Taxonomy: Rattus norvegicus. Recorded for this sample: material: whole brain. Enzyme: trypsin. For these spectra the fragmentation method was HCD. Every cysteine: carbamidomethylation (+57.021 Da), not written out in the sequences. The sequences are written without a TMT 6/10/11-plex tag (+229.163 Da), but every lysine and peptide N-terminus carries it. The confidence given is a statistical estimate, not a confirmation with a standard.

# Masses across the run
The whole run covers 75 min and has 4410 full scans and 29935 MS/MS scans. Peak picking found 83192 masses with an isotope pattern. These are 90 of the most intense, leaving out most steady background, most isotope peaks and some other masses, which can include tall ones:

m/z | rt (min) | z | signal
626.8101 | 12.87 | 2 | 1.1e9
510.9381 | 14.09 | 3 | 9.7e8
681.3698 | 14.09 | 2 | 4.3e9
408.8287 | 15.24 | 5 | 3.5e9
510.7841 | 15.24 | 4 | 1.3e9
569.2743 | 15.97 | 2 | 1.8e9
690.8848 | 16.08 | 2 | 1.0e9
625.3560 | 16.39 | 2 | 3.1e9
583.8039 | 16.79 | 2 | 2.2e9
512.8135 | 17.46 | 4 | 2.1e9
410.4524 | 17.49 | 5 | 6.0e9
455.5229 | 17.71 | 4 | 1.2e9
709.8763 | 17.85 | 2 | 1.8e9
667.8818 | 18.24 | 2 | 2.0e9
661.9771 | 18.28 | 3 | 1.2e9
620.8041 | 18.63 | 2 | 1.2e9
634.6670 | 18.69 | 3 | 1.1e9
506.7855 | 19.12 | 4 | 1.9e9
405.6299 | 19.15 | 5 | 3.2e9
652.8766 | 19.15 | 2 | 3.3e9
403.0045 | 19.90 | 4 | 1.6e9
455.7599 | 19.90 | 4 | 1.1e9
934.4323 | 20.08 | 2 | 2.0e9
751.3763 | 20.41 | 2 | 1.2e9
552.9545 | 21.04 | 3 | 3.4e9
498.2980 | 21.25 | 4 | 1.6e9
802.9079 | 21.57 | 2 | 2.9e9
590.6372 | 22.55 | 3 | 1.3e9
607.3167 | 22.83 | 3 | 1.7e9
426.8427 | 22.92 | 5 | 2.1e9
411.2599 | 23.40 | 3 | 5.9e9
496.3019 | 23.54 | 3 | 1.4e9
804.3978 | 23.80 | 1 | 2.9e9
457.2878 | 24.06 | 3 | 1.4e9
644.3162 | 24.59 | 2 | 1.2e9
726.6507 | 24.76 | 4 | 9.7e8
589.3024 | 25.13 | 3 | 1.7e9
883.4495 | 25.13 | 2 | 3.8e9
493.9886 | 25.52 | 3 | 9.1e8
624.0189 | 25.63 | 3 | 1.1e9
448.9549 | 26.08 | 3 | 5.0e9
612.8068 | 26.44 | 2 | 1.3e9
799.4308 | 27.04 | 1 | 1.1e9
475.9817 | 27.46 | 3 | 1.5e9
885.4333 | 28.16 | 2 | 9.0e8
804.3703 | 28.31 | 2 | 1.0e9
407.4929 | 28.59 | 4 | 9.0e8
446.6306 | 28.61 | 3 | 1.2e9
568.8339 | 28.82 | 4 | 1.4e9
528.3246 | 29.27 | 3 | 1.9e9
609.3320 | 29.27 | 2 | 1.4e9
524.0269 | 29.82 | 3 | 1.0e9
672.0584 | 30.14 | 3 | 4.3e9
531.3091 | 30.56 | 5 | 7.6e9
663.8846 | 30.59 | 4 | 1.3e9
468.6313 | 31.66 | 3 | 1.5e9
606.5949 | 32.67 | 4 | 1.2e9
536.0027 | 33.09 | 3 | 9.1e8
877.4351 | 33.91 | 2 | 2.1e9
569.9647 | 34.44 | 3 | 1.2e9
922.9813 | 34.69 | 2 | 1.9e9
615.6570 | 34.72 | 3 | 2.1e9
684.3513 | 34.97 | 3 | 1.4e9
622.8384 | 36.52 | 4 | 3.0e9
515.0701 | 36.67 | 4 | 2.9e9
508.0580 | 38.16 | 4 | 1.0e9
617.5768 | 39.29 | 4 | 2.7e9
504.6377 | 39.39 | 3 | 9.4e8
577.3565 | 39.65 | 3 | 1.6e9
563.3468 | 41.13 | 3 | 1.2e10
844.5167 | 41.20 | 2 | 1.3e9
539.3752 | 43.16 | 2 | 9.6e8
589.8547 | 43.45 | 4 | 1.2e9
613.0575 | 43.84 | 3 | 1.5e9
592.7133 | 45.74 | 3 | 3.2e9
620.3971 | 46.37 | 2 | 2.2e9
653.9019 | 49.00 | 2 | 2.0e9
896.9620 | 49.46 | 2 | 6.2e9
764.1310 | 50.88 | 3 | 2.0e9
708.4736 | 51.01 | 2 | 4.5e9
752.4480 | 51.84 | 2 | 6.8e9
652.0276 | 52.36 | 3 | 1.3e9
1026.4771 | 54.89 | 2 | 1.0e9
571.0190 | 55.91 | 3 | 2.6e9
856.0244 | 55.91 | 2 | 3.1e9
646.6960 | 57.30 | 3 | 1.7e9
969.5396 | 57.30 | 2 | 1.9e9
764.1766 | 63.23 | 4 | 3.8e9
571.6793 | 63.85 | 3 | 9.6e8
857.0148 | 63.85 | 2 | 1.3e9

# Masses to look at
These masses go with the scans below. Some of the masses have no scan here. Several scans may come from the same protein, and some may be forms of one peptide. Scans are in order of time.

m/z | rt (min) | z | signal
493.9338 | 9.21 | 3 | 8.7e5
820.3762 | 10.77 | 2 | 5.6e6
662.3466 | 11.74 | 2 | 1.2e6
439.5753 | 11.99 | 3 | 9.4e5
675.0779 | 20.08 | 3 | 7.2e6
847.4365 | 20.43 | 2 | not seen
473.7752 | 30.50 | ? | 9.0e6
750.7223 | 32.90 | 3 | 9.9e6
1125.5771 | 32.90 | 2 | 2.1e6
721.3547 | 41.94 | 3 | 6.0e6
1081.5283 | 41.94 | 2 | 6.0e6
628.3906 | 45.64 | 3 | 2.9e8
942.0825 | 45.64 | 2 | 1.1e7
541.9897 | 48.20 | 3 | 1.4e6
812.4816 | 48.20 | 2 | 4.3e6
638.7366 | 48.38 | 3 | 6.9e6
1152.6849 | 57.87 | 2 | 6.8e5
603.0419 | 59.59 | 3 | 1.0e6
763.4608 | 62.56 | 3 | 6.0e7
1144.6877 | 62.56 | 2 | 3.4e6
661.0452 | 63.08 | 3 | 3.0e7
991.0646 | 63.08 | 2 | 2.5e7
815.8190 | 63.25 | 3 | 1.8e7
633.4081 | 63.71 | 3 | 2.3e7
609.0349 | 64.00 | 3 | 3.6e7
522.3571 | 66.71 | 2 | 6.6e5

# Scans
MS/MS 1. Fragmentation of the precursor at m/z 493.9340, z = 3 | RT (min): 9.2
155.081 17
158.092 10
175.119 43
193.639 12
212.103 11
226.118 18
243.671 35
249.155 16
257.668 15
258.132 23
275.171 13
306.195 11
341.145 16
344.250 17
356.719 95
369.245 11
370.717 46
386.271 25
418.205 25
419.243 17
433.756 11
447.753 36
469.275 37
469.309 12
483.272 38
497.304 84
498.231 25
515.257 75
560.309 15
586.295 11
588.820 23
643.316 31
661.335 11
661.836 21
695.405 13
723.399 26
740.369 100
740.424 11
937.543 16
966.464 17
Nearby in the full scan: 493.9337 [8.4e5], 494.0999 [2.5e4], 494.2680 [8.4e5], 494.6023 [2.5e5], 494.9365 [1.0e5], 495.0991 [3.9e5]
Top hit: RQPEPGAPGGER (confidence 0.99)
Annotation:
* 155.081 = int PG
* 158.092 = y1-NH3
* 175.119 = y1
* 193.639 = b1^2+
* 212.103 = int PGG
* 226.118 = int QP
* 249.155 = b2-NH3^2+
* 257.668 = b2^2+
* 258.132 = y5^2+
* 306.195 = b3^2+
* 341.145 = int PGGE
* 370.717 = b4^2+
* 386.271 = b1
* 418.205 = y4
* 419.243 = b5^2+
* 447.753 = b6^2+
* 483.272 = b7^2+
* 497.304 = b2-NH3
* 498.231 = y5-NH3
* 515.257 = y5
* 560.309 = b9^2+
* 586.295 = y6
* 588.820 = b10^2+
* 643.316 = y7
* 723.399 = b4-NH3
* 740.369 = y8
* 740.424 = b4
* 966.464 = y10

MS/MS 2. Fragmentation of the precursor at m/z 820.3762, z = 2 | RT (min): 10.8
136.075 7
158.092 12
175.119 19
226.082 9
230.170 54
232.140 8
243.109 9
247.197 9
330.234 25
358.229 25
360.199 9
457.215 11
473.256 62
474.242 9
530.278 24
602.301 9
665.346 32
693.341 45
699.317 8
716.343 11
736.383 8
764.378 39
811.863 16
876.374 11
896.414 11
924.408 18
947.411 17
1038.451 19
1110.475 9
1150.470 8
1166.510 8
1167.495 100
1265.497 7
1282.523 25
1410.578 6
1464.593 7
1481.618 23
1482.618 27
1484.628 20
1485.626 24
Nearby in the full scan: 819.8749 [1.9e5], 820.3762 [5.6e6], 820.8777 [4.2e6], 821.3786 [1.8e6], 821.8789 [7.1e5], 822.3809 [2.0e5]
Top hit: QDGYACNQNQGR (confidence 0.99)
Annotation:
* 136.075 = imm. Y
* 158.092 = y1-NH3
* 175.119 = y1
* 230.170 = cleaved tag
* 232.140 = y2
* 243.109 = int NQ
* 330.234 = a1
* 358.229 = b1
* 360.199 = y3
* 457.215 = y4-NH3
* 473.256 = b2
* 474.242 = y4
* 530.278 = b3
* 602.301 = y5
* 665.346 = a4
* 693.341 = b4
* 699.317 = y6-NH3
* 716.343 = y6
* 736.383 = a5
* 764.378 = b5
* 811.863 = precursor-NH3^2+
* 876.374 = y7
* 896.414 = a6
* 924.408 = b6
* 947.411 = y8
* 1038.451 = b7
* 1110.475 = y9
* 1150.470 = y10-NH3
* 1166.510 = b8
* 1167.495 = y10
* 1265.497 = y11-NH3
* 1282.523 = y11

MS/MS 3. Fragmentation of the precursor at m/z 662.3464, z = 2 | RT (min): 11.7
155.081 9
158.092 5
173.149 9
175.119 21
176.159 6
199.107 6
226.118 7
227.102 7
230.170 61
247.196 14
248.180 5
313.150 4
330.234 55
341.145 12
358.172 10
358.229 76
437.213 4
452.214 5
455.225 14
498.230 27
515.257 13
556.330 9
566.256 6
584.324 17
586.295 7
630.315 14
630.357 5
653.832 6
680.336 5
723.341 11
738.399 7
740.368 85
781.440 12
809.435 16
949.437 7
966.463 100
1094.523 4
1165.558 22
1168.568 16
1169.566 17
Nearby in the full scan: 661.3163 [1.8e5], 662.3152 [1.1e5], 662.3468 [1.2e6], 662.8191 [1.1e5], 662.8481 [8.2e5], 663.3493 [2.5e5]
Against scan 1, the neutral mass is about 156.10 Da lighter. The peaks in common include scan 1's y1, y5, y6, y8 and y10. Moved by the same mass: scan 1's b4 to 584.324 (b3 here).
Top hit: QPEPGAPGGER (confidence 0.99)
Annotation:
* 155.081 = int PG
* 158.092 = y1-NH3
* 175.119 = y1
* 199.107 = int PE-CO
* 226.118 = int PGA
* 227.102 = int PE
* 230.170 = cleaved tag
* 330.234 = a1
* 341.145 = int PGGE
* 358.229 = b1
* 437.213 = int PGAPGG
* 452.214 = int PEPGA
* 498.230 = y5-NH3
* 515.257 = y5
* 556.330 = a3
* 584.324 = b3
* 586.295 = y6
* 653.832 = precursor-NH3^2+
* 723.341 = y8-NH3
* 738.399 = b5
* 740.368 = y8
* 781.440 = a6
* 809.435 = b6
* 949.437 = y10-NH3
* 966.463 = y10

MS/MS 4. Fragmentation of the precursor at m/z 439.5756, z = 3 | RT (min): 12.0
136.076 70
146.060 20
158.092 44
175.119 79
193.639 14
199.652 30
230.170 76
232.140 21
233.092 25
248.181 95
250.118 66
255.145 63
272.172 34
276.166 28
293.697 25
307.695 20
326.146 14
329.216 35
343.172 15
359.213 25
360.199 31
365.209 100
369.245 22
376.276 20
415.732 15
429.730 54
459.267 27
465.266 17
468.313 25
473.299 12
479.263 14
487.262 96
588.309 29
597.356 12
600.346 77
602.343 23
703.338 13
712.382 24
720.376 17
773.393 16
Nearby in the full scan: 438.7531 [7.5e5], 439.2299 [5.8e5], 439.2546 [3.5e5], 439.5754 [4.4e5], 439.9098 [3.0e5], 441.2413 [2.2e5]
Top hit: RVEDEVQGR (confidence 0.99)
Annotation:
* 158.092 = y1-NH3
* 175.119 = y1
* 193.639 = b1^2+
* 230.170 = cleaved tag
* 232.140 = y2
* 307.695 = b3^2+
* 343.172 = y3-NH3
* 360.199 = y3
* 365.209 = b4^2+
* 429.730 = b5^2+
* 459.267 = y4
* 468.313 = b2-NH3
* 479.263 = b6^2+
* 588.309 = y5
* 597.356 = b3-NH3
* 703.338 = y6
* 712.382 = b4-NH3

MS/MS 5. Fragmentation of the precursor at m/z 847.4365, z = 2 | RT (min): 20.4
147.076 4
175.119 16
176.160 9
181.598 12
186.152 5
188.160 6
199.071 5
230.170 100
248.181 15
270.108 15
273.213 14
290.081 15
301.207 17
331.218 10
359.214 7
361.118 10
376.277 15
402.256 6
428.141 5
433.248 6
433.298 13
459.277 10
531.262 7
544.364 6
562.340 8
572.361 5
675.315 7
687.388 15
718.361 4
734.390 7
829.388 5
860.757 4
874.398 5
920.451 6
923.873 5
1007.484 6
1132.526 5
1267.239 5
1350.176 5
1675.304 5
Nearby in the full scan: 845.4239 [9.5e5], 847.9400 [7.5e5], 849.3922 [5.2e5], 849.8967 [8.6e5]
Top hit: ATGLDSGEGDEGK (confidence 0.99)
Annotation:
* 230.170 = cleaved tag
* 273.213 = a1
* 301.207 = b1
* 376.277 = y1
* 402.256 = b2
* 433.298 = y2
* 459.277 = b3
* 544.364 = a4
* 562.340 = y3
* 572.361 = b4
* 687.388 = b5
* 734.390 = y5
* 920.451 = y7
* 1007.484 = y8
* 1132.526 = b10

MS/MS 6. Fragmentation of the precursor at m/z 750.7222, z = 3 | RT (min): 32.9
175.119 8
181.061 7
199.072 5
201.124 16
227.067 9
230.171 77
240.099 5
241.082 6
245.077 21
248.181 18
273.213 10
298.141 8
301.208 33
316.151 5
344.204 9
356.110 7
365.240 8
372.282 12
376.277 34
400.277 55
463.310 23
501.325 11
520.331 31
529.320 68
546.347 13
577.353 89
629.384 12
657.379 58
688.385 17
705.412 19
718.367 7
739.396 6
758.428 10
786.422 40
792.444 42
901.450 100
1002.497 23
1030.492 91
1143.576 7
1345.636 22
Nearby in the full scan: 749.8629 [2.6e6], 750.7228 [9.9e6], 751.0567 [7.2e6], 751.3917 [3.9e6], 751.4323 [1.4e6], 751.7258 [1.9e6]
Top hit: AVEQEDELSDISQGGSK (confidence 0.99)
Annotation:
* 201.124 = int LS
* 227.067 = int ED-H2O
* 230.171 = cleaved tag
* 245.077 = int ED
* 273.213 = a1
* 298.141 = int LSD-H2O
* 301.208 = b1
* 316.151 = int LSD
* 344.204 = y5-H2O^2+
* 372.282 = a2
* 376.277 = y1
* 400.277 = b2
* 463.310 = y2
* 501.325 = a3
* 520.331 = y3
* 529.320 = b3
* 577.353 = y4
* 629.384 = a4
* 657.379 = b4
* 688.385 = y5-NH3
* 705.412 = y5
* 758.428 = a5
* 786.422 = b5
* 792.444 = y6
* 901.450 = b6
* 1002.497 = a7
* 1030.492 = b7
* 1143.576 = b8
* 1345.636 = b10

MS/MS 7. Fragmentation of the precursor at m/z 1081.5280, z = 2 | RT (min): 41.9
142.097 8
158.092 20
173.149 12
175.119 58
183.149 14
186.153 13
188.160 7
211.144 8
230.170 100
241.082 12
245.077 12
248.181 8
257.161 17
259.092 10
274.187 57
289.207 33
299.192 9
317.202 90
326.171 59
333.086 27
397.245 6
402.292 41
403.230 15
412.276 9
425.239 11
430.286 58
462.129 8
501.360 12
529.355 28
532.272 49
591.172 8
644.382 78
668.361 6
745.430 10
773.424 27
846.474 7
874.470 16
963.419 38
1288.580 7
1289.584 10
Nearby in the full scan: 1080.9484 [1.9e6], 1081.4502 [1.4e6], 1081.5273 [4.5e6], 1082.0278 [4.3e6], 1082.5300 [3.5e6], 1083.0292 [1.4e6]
Top hit: SLVDETPLDVCGDEEVR (confidence 0.99)
Annotation:
* 158.092 = y1-NH3
* 175.119 = y1
* 183.149 = int PL-CO
* 211.144 = int PL
* 230.170 = cleaved tag
* 241.082 = int EE-H2O
* 245.077 = int DE
* 257.161 = y2-NH3
* 259.092 = int EE
* 274.187 = y2
* 289.207 = a1
* 317.202 = b1
* 326.171 = int PLD
* 333.086 = int CGD
* 402.292 = a2
* 403.230 = y3
* 412.276 = b2-H2O
* 425.239 = int PLDV
* 430.286 = b2
* 462.129 = int CGDE
* 501.360 = a3
* 529.355 = b3
* 532.272 = y4
* 644.382 = b4
* 745.430 = a5
* 773.424 = b5
* 846.474 = a6
* 874.470 = b6
* 963.419 = y8
* 1288.580 = y11
* 1289.584 = y11 13C

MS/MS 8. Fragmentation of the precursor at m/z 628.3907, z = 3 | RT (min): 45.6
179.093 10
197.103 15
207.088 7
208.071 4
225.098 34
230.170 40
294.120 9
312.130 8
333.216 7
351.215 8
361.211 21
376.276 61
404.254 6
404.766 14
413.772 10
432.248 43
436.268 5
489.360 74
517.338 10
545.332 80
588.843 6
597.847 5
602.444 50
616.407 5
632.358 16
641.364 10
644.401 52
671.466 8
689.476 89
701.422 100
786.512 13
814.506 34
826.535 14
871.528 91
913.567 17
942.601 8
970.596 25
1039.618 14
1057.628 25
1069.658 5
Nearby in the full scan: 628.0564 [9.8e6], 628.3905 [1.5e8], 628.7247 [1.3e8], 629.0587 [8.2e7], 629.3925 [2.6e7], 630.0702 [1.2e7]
Top hit: MALVGLGVSHSILK (confidence 0.99)
Annotation:
* 197.103 = int SH-CO
* 207.088 = int SH-H2O
* 225.098 = int SH
* 230.170 = cleaved tag
* 294.120 = int SHS-H2O
* 312.130 = int SHS
* 333.216 = a1
* 361.211 = b1
* 376.276 = y1
* 404.254 = a2
* 404.766 = y5-H2O^2+
* 413.772 = y5^2+
* 432.248 = b2
* 489.360 = y2
* 517.338 = a3
* 545.332 = b3
* 588.843 = b10-H2O^2+
* 597.847 = b10^2+
* 602.444 = y3
* 616.407 = a4
* 632.358 = b11-H2O^2+
* 641.364 = b11^2+
* 644.401 = b4
* 671.466 = y4-H2O
* 689.476 = y4
* 701.422 = b5
* 786.512 = a6
* 814.506 = b6
* 826.535 = y5
* 871.528 = b7
* 913.567 = y6
* 942.601 = a8
* 970.596 = b8
* 1039.618 = b9-H2O
* 1057.628 = b9
* 1069.658 = y8

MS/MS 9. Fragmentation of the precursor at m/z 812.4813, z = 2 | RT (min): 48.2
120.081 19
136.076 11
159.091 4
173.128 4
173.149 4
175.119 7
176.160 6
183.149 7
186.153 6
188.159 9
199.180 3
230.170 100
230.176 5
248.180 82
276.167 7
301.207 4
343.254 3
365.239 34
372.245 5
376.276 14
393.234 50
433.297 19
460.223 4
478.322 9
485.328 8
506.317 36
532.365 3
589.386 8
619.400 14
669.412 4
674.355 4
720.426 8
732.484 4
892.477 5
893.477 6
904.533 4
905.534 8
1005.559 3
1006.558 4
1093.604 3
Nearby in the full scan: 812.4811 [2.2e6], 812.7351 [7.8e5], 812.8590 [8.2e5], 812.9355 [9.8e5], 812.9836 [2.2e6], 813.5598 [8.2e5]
Top hit: YIIIGDMGVGK (confidence 0.99)
Annotation:
* 136.076 = imm. Y
* 230.170 = cleaved tag
* 365.239 = a1
* 376.276 = y1
* 393.234 = b1
* 433.297 = y2
* 478.322 = a2
* 506.317 = b2
* 532.365 = y3
* 589.386 = y4
* 619.400 = b3
* 720.426 = y5
* 732.484 = b4
* 892.477 = y7
* 893.477 = y7 13C
* 904.533 = b6
* 1005.559 = y8
* 1006.558 = y8 13C

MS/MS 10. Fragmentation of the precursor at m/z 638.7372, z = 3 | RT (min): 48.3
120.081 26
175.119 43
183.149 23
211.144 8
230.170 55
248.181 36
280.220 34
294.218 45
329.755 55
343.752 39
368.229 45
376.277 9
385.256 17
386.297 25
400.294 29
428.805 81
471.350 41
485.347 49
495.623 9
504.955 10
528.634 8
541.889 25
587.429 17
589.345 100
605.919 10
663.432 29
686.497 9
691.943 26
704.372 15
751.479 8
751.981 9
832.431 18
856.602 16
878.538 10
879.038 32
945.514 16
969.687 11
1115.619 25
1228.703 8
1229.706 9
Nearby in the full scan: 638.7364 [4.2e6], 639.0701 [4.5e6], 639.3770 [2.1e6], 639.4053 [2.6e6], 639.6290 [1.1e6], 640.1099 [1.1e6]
Top hit: KVIGILQDGFPIR (confidence 0.99)
Annotation:
* 120.081 = imm. F
* 175.119 = y1
* 183.149 = int PI-CO
* 211.144 = int PI
* 230.170 = cleaved tag
* 294.218 = b1^2+
* 343.752 = b2^2+
* 368.229 = y3-NH3
* 385.256 = y3
* 400.294 = b3^2+
* 428.805 = b4^2+
* 485.347 = b5^2+
* 541.889 = b6^2+
* 587.429 = b1
* 589.345 = y5
* 605.919 = b7^2+
* 663.432 = b8^2+
* 686.497 = b2
* 691.943 = b9^2+
* 704.372 = y6
* 832.431 = y7
* 856.602 = b4
* 945.514 = y8
* 969.687 = b5
* 1115.619 = y10
* 1228.703 = y11
* 1229.706 = y11 13C

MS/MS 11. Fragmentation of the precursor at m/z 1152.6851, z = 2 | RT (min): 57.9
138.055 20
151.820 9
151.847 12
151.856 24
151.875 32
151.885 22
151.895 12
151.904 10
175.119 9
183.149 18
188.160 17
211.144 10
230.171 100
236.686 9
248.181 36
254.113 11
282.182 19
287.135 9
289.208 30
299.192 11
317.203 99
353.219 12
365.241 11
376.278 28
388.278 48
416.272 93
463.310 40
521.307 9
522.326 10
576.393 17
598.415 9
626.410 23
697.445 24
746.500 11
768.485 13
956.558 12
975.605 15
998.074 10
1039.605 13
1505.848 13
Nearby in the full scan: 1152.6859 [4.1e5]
Top hit: SVPLAATSM(ox)LITQGLISK (confidence 0.99)
Annotation:
* 183.149 = int PL-CO
* 211.144 = int PL
* 230.171 = cleaved tag
* 282.182 = int PLA
* 287.135 = int TQG
* 289.208 = a1
* 317.203 = b1
* 353.219 = int PLAA
* 376.278 = y1
* 388.278 = a2
* 416.272 = b2
* 463.310 = y2
* 576.393 = y3
* 598.415 = a4
* 626.410 = b4
* 697.445 = b5
* 746.500 = y5
* 768.485 = b6
* 956.558 = b8
* 975.605 = y7
* 1039.605 = b9-CH4SO

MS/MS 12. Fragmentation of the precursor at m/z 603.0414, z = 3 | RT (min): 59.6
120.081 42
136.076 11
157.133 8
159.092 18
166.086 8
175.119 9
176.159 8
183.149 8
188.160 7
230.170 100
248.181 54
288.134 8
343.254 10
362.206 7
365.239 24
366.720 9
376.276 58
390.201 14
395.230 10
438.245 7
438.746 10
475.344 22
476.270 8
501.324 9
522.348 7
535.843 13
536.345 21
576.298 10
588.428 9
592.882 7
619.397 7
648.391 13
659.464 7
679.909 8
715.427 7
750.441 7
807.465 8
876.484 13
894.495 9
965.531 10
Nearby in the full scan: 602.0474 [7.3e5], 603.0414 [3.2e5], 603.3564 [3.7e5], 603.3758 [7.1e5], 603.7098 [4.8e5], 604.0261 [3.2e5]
Top hit: ALSFTGSALAALVK (confidence 0.90)
Annotation:
* 120.081 = imm. F
* 230.170 = cleaved tag
* 376.276 = y1
* 475.344 = y2
* 501.324 = b3
* 588.428 = y3
* 648.391 = b4
* 659.464 = y4

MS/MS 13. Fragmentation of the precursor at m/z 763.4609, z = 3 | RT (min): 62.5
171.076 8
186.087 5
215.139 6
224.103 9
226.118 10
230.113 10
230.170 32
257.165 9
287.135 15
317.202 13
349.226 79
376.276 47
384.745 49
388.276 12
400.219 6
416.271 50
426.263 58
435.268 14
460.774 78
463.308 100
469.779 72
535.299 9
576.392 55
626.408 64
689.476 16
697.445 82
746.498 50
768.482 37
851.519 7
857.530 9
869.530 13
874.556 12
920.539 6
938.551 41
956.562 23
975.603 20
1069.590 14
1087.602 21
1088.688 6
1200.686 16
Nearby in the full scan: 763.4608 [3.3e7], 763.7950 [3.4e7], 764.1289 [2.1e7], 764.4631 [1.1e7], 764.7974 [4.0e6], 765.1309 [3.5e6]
Against scan 11, this peptide measures about 15.99 Da lighter. The peaks in common include that scan's b5, b6, b8, y1, y2, y3, y5 and y7.
Top hit: SVPLAATSMLITQGLISK (confidence 0.99)
Annotation:
* 186.087 = int QG
* 215.139 = int IT
* 230.113 = int TQ
* 230.170 = cleaved tag
* 287.135 = int TQG
* 317.202 = b1
* 376.276 = y1
* 388.276 = a2
* 400.219 = int ITQG
* 416.271 = b2
* 463.308 = y2
* 576.392 = y3
* 626.408 = b4
* 689.476 = y4
* 697.445 = b5
* 746.498 = y5
* 768.482 = b6
* 851.519 = b7-H2O
* 857.530 = y6-NH3
* 869.530 = b7
* 874.556 = y6
* 938.551 = b8-H2O
* 956.562 = b8
* 975.603 = y7
* 1069.590 = b9-H2O
* 1087.602 = b9
* 1088.688 = y8
* 1200.686 = b10

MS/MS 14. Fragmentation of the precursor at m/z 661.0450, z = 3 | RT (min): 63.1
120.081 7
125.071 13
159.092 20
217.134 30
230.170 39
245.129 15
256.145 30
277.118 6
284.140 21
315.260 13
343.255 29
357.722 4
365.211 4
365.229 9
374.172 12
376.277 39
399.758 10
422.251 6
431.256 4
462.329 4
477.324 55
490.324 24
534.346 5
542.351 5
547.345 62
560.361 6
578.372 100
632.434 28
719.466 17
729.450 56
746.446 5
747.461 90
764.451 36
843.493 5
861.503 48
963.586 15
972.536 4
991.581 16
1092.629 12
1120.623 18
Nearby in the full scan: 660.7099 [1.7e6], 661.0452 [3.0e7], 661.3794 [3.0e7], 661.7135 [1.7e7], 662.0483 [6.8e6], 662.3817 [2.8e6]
Top hit: LFGLSPFEPWTTK (confidence 0.99)
Annotation:
* 120.081 = imm. F
* 159.092 = imm. W
* 217.134 = int PF-CO
* 230.170 = cleaved tag
* 245.129 = int PF
* 256.145 = int PW-CO
* 277.118 = int FE
* 284.140 = int PW
* 315.260 = a1
* 343.255 = b1
* 374.172 = int PFE
* 376.277 = y1
* 422.251 = y5-H2O^2+
* 431.256 = y5^2+
* 462.329 = a2
* 477.324 = y2
* 490.324 = b2
* 547.345 = b3
* 560.361 = y3-H2O
* 578.372 = y3
* 719.466 = a5
* 729.450 = b5-H2O
* 746.446 = y4-H2O
* 747.461 = b5
* 764.451 = y4
* 843.493 = y5-H2O
* 861.503 = y5
* 963.586 = a7
* 972.536 = y6-H2O
* 991.581 = b7
* 1092.629 = a8
* 1120.623 = b8

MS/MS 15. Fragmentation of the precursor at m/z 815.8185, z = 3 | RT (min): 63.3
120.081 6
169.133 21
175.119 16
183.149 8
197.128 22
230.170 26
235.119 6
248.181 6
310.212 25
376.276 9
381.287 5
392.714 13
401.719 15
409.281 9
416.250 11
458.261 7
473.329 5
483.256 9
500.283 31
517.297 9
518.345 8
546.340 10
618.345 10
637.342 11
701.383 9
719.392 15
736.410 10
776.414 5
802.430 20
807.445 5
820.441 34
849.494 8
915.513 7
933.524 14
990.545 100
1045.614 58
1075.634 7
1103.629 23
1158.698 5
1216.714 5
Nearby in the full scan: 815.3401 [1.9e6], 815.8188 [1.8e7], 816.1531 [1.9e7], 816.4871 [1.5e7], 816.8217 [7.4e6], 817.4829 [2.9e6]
Top hit: WTTTTLGLLAIPVIVHPIDR (confidence 0.99)
Annotation:
* 169.133 = int PV-CO
* 175.119 = y1
* 197.128 = int PV
* 230.170 = cleaved tag
* 235.119 = int HP
* 310.212 = int IPV
* 409.281 = int PVIV
* 416.250 = b1
* 483.256 = y4-NH3
* 500.283 = y4
* 517.297 = b2
* 546.340 = int PVIVH
* 618.345 = b3
* 637.342 = y5
* 701.383 = b4-H2O
* 719.392 = b4
* 736.410 = y6
* 802.430 = b5-H2O
* 820.441 = b5
* 849.494 = y7
* 915.513 = b6-H2O
* 933.524 = b6
* 990.545 = b7
* 1045.614 = y9
* 1075.634 = a8
* 1103.629 = b8
* 1158.698 = y10
* 1216.714 = b9

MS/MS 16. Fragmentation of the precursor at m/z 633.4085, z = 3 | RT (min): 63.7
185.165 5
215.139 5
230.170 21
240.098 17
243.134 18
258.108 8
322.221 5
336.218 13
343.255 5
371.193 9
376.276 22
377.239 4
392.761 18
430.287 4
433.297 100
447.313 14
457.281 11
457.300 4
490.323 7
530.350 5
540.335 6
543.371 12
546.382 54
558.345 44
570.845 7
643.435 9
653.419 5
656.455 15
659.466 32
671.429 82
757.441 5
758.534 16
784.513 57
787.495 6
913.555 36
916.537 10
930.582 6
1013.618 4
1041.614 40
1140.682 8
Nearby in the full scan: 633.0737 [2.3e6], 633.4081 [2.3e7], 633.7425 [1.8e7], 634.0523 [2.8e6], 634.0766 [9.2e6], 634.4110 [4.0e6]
Top hit: INTILEQVVILGK (confidence 0.99)
Annotation:
* 215.139 = int TI
* 230.170 = cleaved tag
* 240.098 = int EQ-H2O
* 243.134 = int LE
* 258.108 = int EQ
* 343.255 = b1
* 371.193 = int LEQ
* 376.276 = y1
* 433.297 = y2
* 457.300 = b2
* 530.350 = a3
* 540.335 = b3-H2O
* 546.382 = y3
* 558.345 = b3
* 643.435 = a4
* 653.419 = b4-H2O
* 659.466 = y4
* 671.429 = b4
* 758.534 = y5
* 784.513 = b5
* 913.555 = b6
* 1013.618 = a7
* 1041.614 = b7
* 1140.682 = b8

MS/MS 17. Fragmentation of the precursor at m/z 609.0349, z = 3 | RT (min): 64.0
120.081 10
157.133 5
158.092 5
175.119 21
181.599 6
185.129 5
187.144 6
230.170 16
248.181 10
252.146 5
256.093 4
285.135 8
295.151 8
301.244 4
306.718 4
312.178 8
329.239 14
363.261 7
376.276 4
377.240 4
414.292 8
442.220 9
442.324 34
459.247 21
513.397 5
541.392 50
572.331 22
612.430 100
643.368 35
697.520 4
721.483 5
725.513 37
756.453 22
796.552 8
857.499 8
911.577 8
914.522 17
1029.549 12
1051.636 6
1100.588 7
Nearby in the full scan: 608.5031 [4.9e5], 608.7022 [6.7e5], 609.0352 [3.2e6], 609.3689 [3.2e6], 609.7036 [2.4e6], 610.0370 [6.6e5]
Top hit: VLVALADGTLAIFHR (confidence 0.99)
Annotation:
* 120.081 = imm. F
* 157.133 = int AL-CO
* 158.092 = y1-NH3
* 175.119 = y1
* 185.129 = int AL
* 230.170 = cleaved tag
* 285.135 = int FH
* 295.151 = y2-NH3
* 301.244 = a1
* 312.178 = y2
* 329.239 = b1
* 442.220 = y3-NH3
* 442.324 = b2
* 459.247 = y3
* 513.397 = a3
* 541.392 = b3
* 572.331 = y4
* 612.430 = b4
* 643.368 = y5
* 697.520 = a5
* 725.513 = b5
* 756.453 = y6
* 796.552 = b6
* 857.499 = y7
* 911.577 = b7
* 914.522 = y8
* 1029.549 = y9
* 1051.636 = b9-H2O
* 1100.588 = y10

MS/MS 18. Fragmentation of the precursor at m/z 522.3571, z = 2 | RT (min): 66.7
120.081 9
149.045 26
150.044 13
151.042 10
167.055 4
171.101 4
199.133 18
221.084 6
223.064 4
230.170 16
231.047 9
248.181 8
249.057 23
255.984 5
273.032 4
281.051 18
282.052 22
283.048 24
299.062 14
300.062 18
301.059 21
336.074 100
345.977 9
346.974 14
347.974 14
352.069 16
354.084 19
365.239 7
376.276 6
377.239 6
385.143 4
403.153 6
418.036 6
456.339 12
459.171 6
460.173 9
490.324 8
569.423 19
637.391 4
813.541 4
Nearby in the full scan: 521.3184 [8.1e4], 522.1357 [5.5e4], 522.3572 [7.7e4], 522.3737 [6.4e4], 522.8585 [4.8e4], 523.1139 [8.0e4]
Top hit: none found

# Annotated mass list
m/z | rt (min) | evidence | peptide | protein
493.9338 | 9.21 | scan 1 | RQPEPGAPGGER | Slc2a13
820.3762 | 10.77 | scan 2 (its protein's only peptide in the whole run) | QDGYACNQNQGR | Adam23 (rests on one peptide)
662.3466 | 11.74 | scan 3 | QPEPGAPGGER | Slc2a13
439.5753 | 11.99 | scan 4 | RVEDEVQGR | Wdr81
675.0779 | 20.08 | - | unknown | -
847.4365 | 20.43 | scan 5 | ATGLDSGEGDEGK | Wdr81
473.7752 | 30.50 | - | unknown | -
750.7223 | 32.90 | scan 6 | AVEQEDELSDISQGGSK | Spag9
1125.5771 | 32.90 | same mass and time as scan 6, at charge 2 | AVEQEDELSDISQGGSK | Spag9
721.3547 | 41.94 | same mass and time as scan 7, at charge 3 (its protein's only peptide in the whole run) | SLVDETPLDVCGDEEVR | Ppp1r16a (rests on one peptide)
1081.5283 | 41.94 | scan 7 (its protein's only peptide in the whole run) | SLVDETPLDVCGDEEVR | Ppp1r16a (rests on one peptide)
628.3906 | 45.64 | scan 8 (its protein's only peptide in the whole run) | MALVGLGVSHSILK | Uqcrc2 (rests on one peptide)
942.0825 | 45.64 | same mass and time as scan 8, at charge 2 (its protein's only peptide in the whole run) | MALVGLGVSHSILK | Uqcrc2 (rests on one peptide)
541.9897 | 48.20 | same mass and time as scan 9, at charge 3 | YIIIGDMGVGK | Rab14
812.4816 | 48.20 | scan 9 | YIIIGDMGVGK | Rab14
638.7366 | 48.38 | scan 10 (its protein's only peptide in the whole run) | KVIGILQDGFPIR | Ttpal (rests on one peptide)
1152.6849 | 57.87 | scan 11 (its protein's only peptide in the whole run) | SVPLAATSM(ox)LITQGLISK | Ociad1 (rests on one peptide)
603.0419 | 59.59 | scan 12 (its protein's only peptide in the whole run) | ALSFTGSALAALVK | Herc2 (rests on one peptide)
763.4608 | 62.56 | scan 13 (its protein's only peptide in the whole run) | SVPLAATSMLITQGLISK | Ociad1 (rests on one peptide)
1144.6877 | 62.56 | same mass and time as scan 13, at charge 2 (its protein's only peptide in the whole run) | SVPLAATSMLITQGLISK | Ociad1 (rests on one peptide)
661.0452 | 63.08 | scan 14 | LFGLSPFEPWTTK | Ndufa9
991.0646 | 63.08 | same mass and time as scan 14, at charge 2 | LFGLSPFEPWTTK | Ndufa9
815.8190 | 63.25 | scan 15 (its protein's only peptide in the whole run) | WTTTTLGLLAIPVIVHPIDR | Mtfp1 (rests on one peptide)
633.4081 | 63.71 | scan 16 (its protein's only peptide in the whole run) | INTILEQVVILGK | Gria3 (rests on one peptide)
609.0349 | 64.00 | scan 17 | VLVALADGTLAIFHR | Spag9
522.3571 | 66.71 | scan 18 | unknown | -

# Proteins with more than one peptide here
- Scans 1 and 3: 2 peptides of Proton myo-inositol cotransporter (Slc2a13, Q921A2). These scans cover residues 26-37 of its 637 residues.
- Scans 4 and 5: 2 peptides of WD repeat-containing protein 81 (Wdr81, D4A929). These scans cover residues 700-712 and 885-893 of its 1933 residues.
- Scans 6 and 17: 2 peptides of C-Jun-amino-terminal kinase-interacting protein 4 (Spag9, A0A0G2K6E8). These scans cover residues 257-273 and 1017-1031 of its 1352 residues.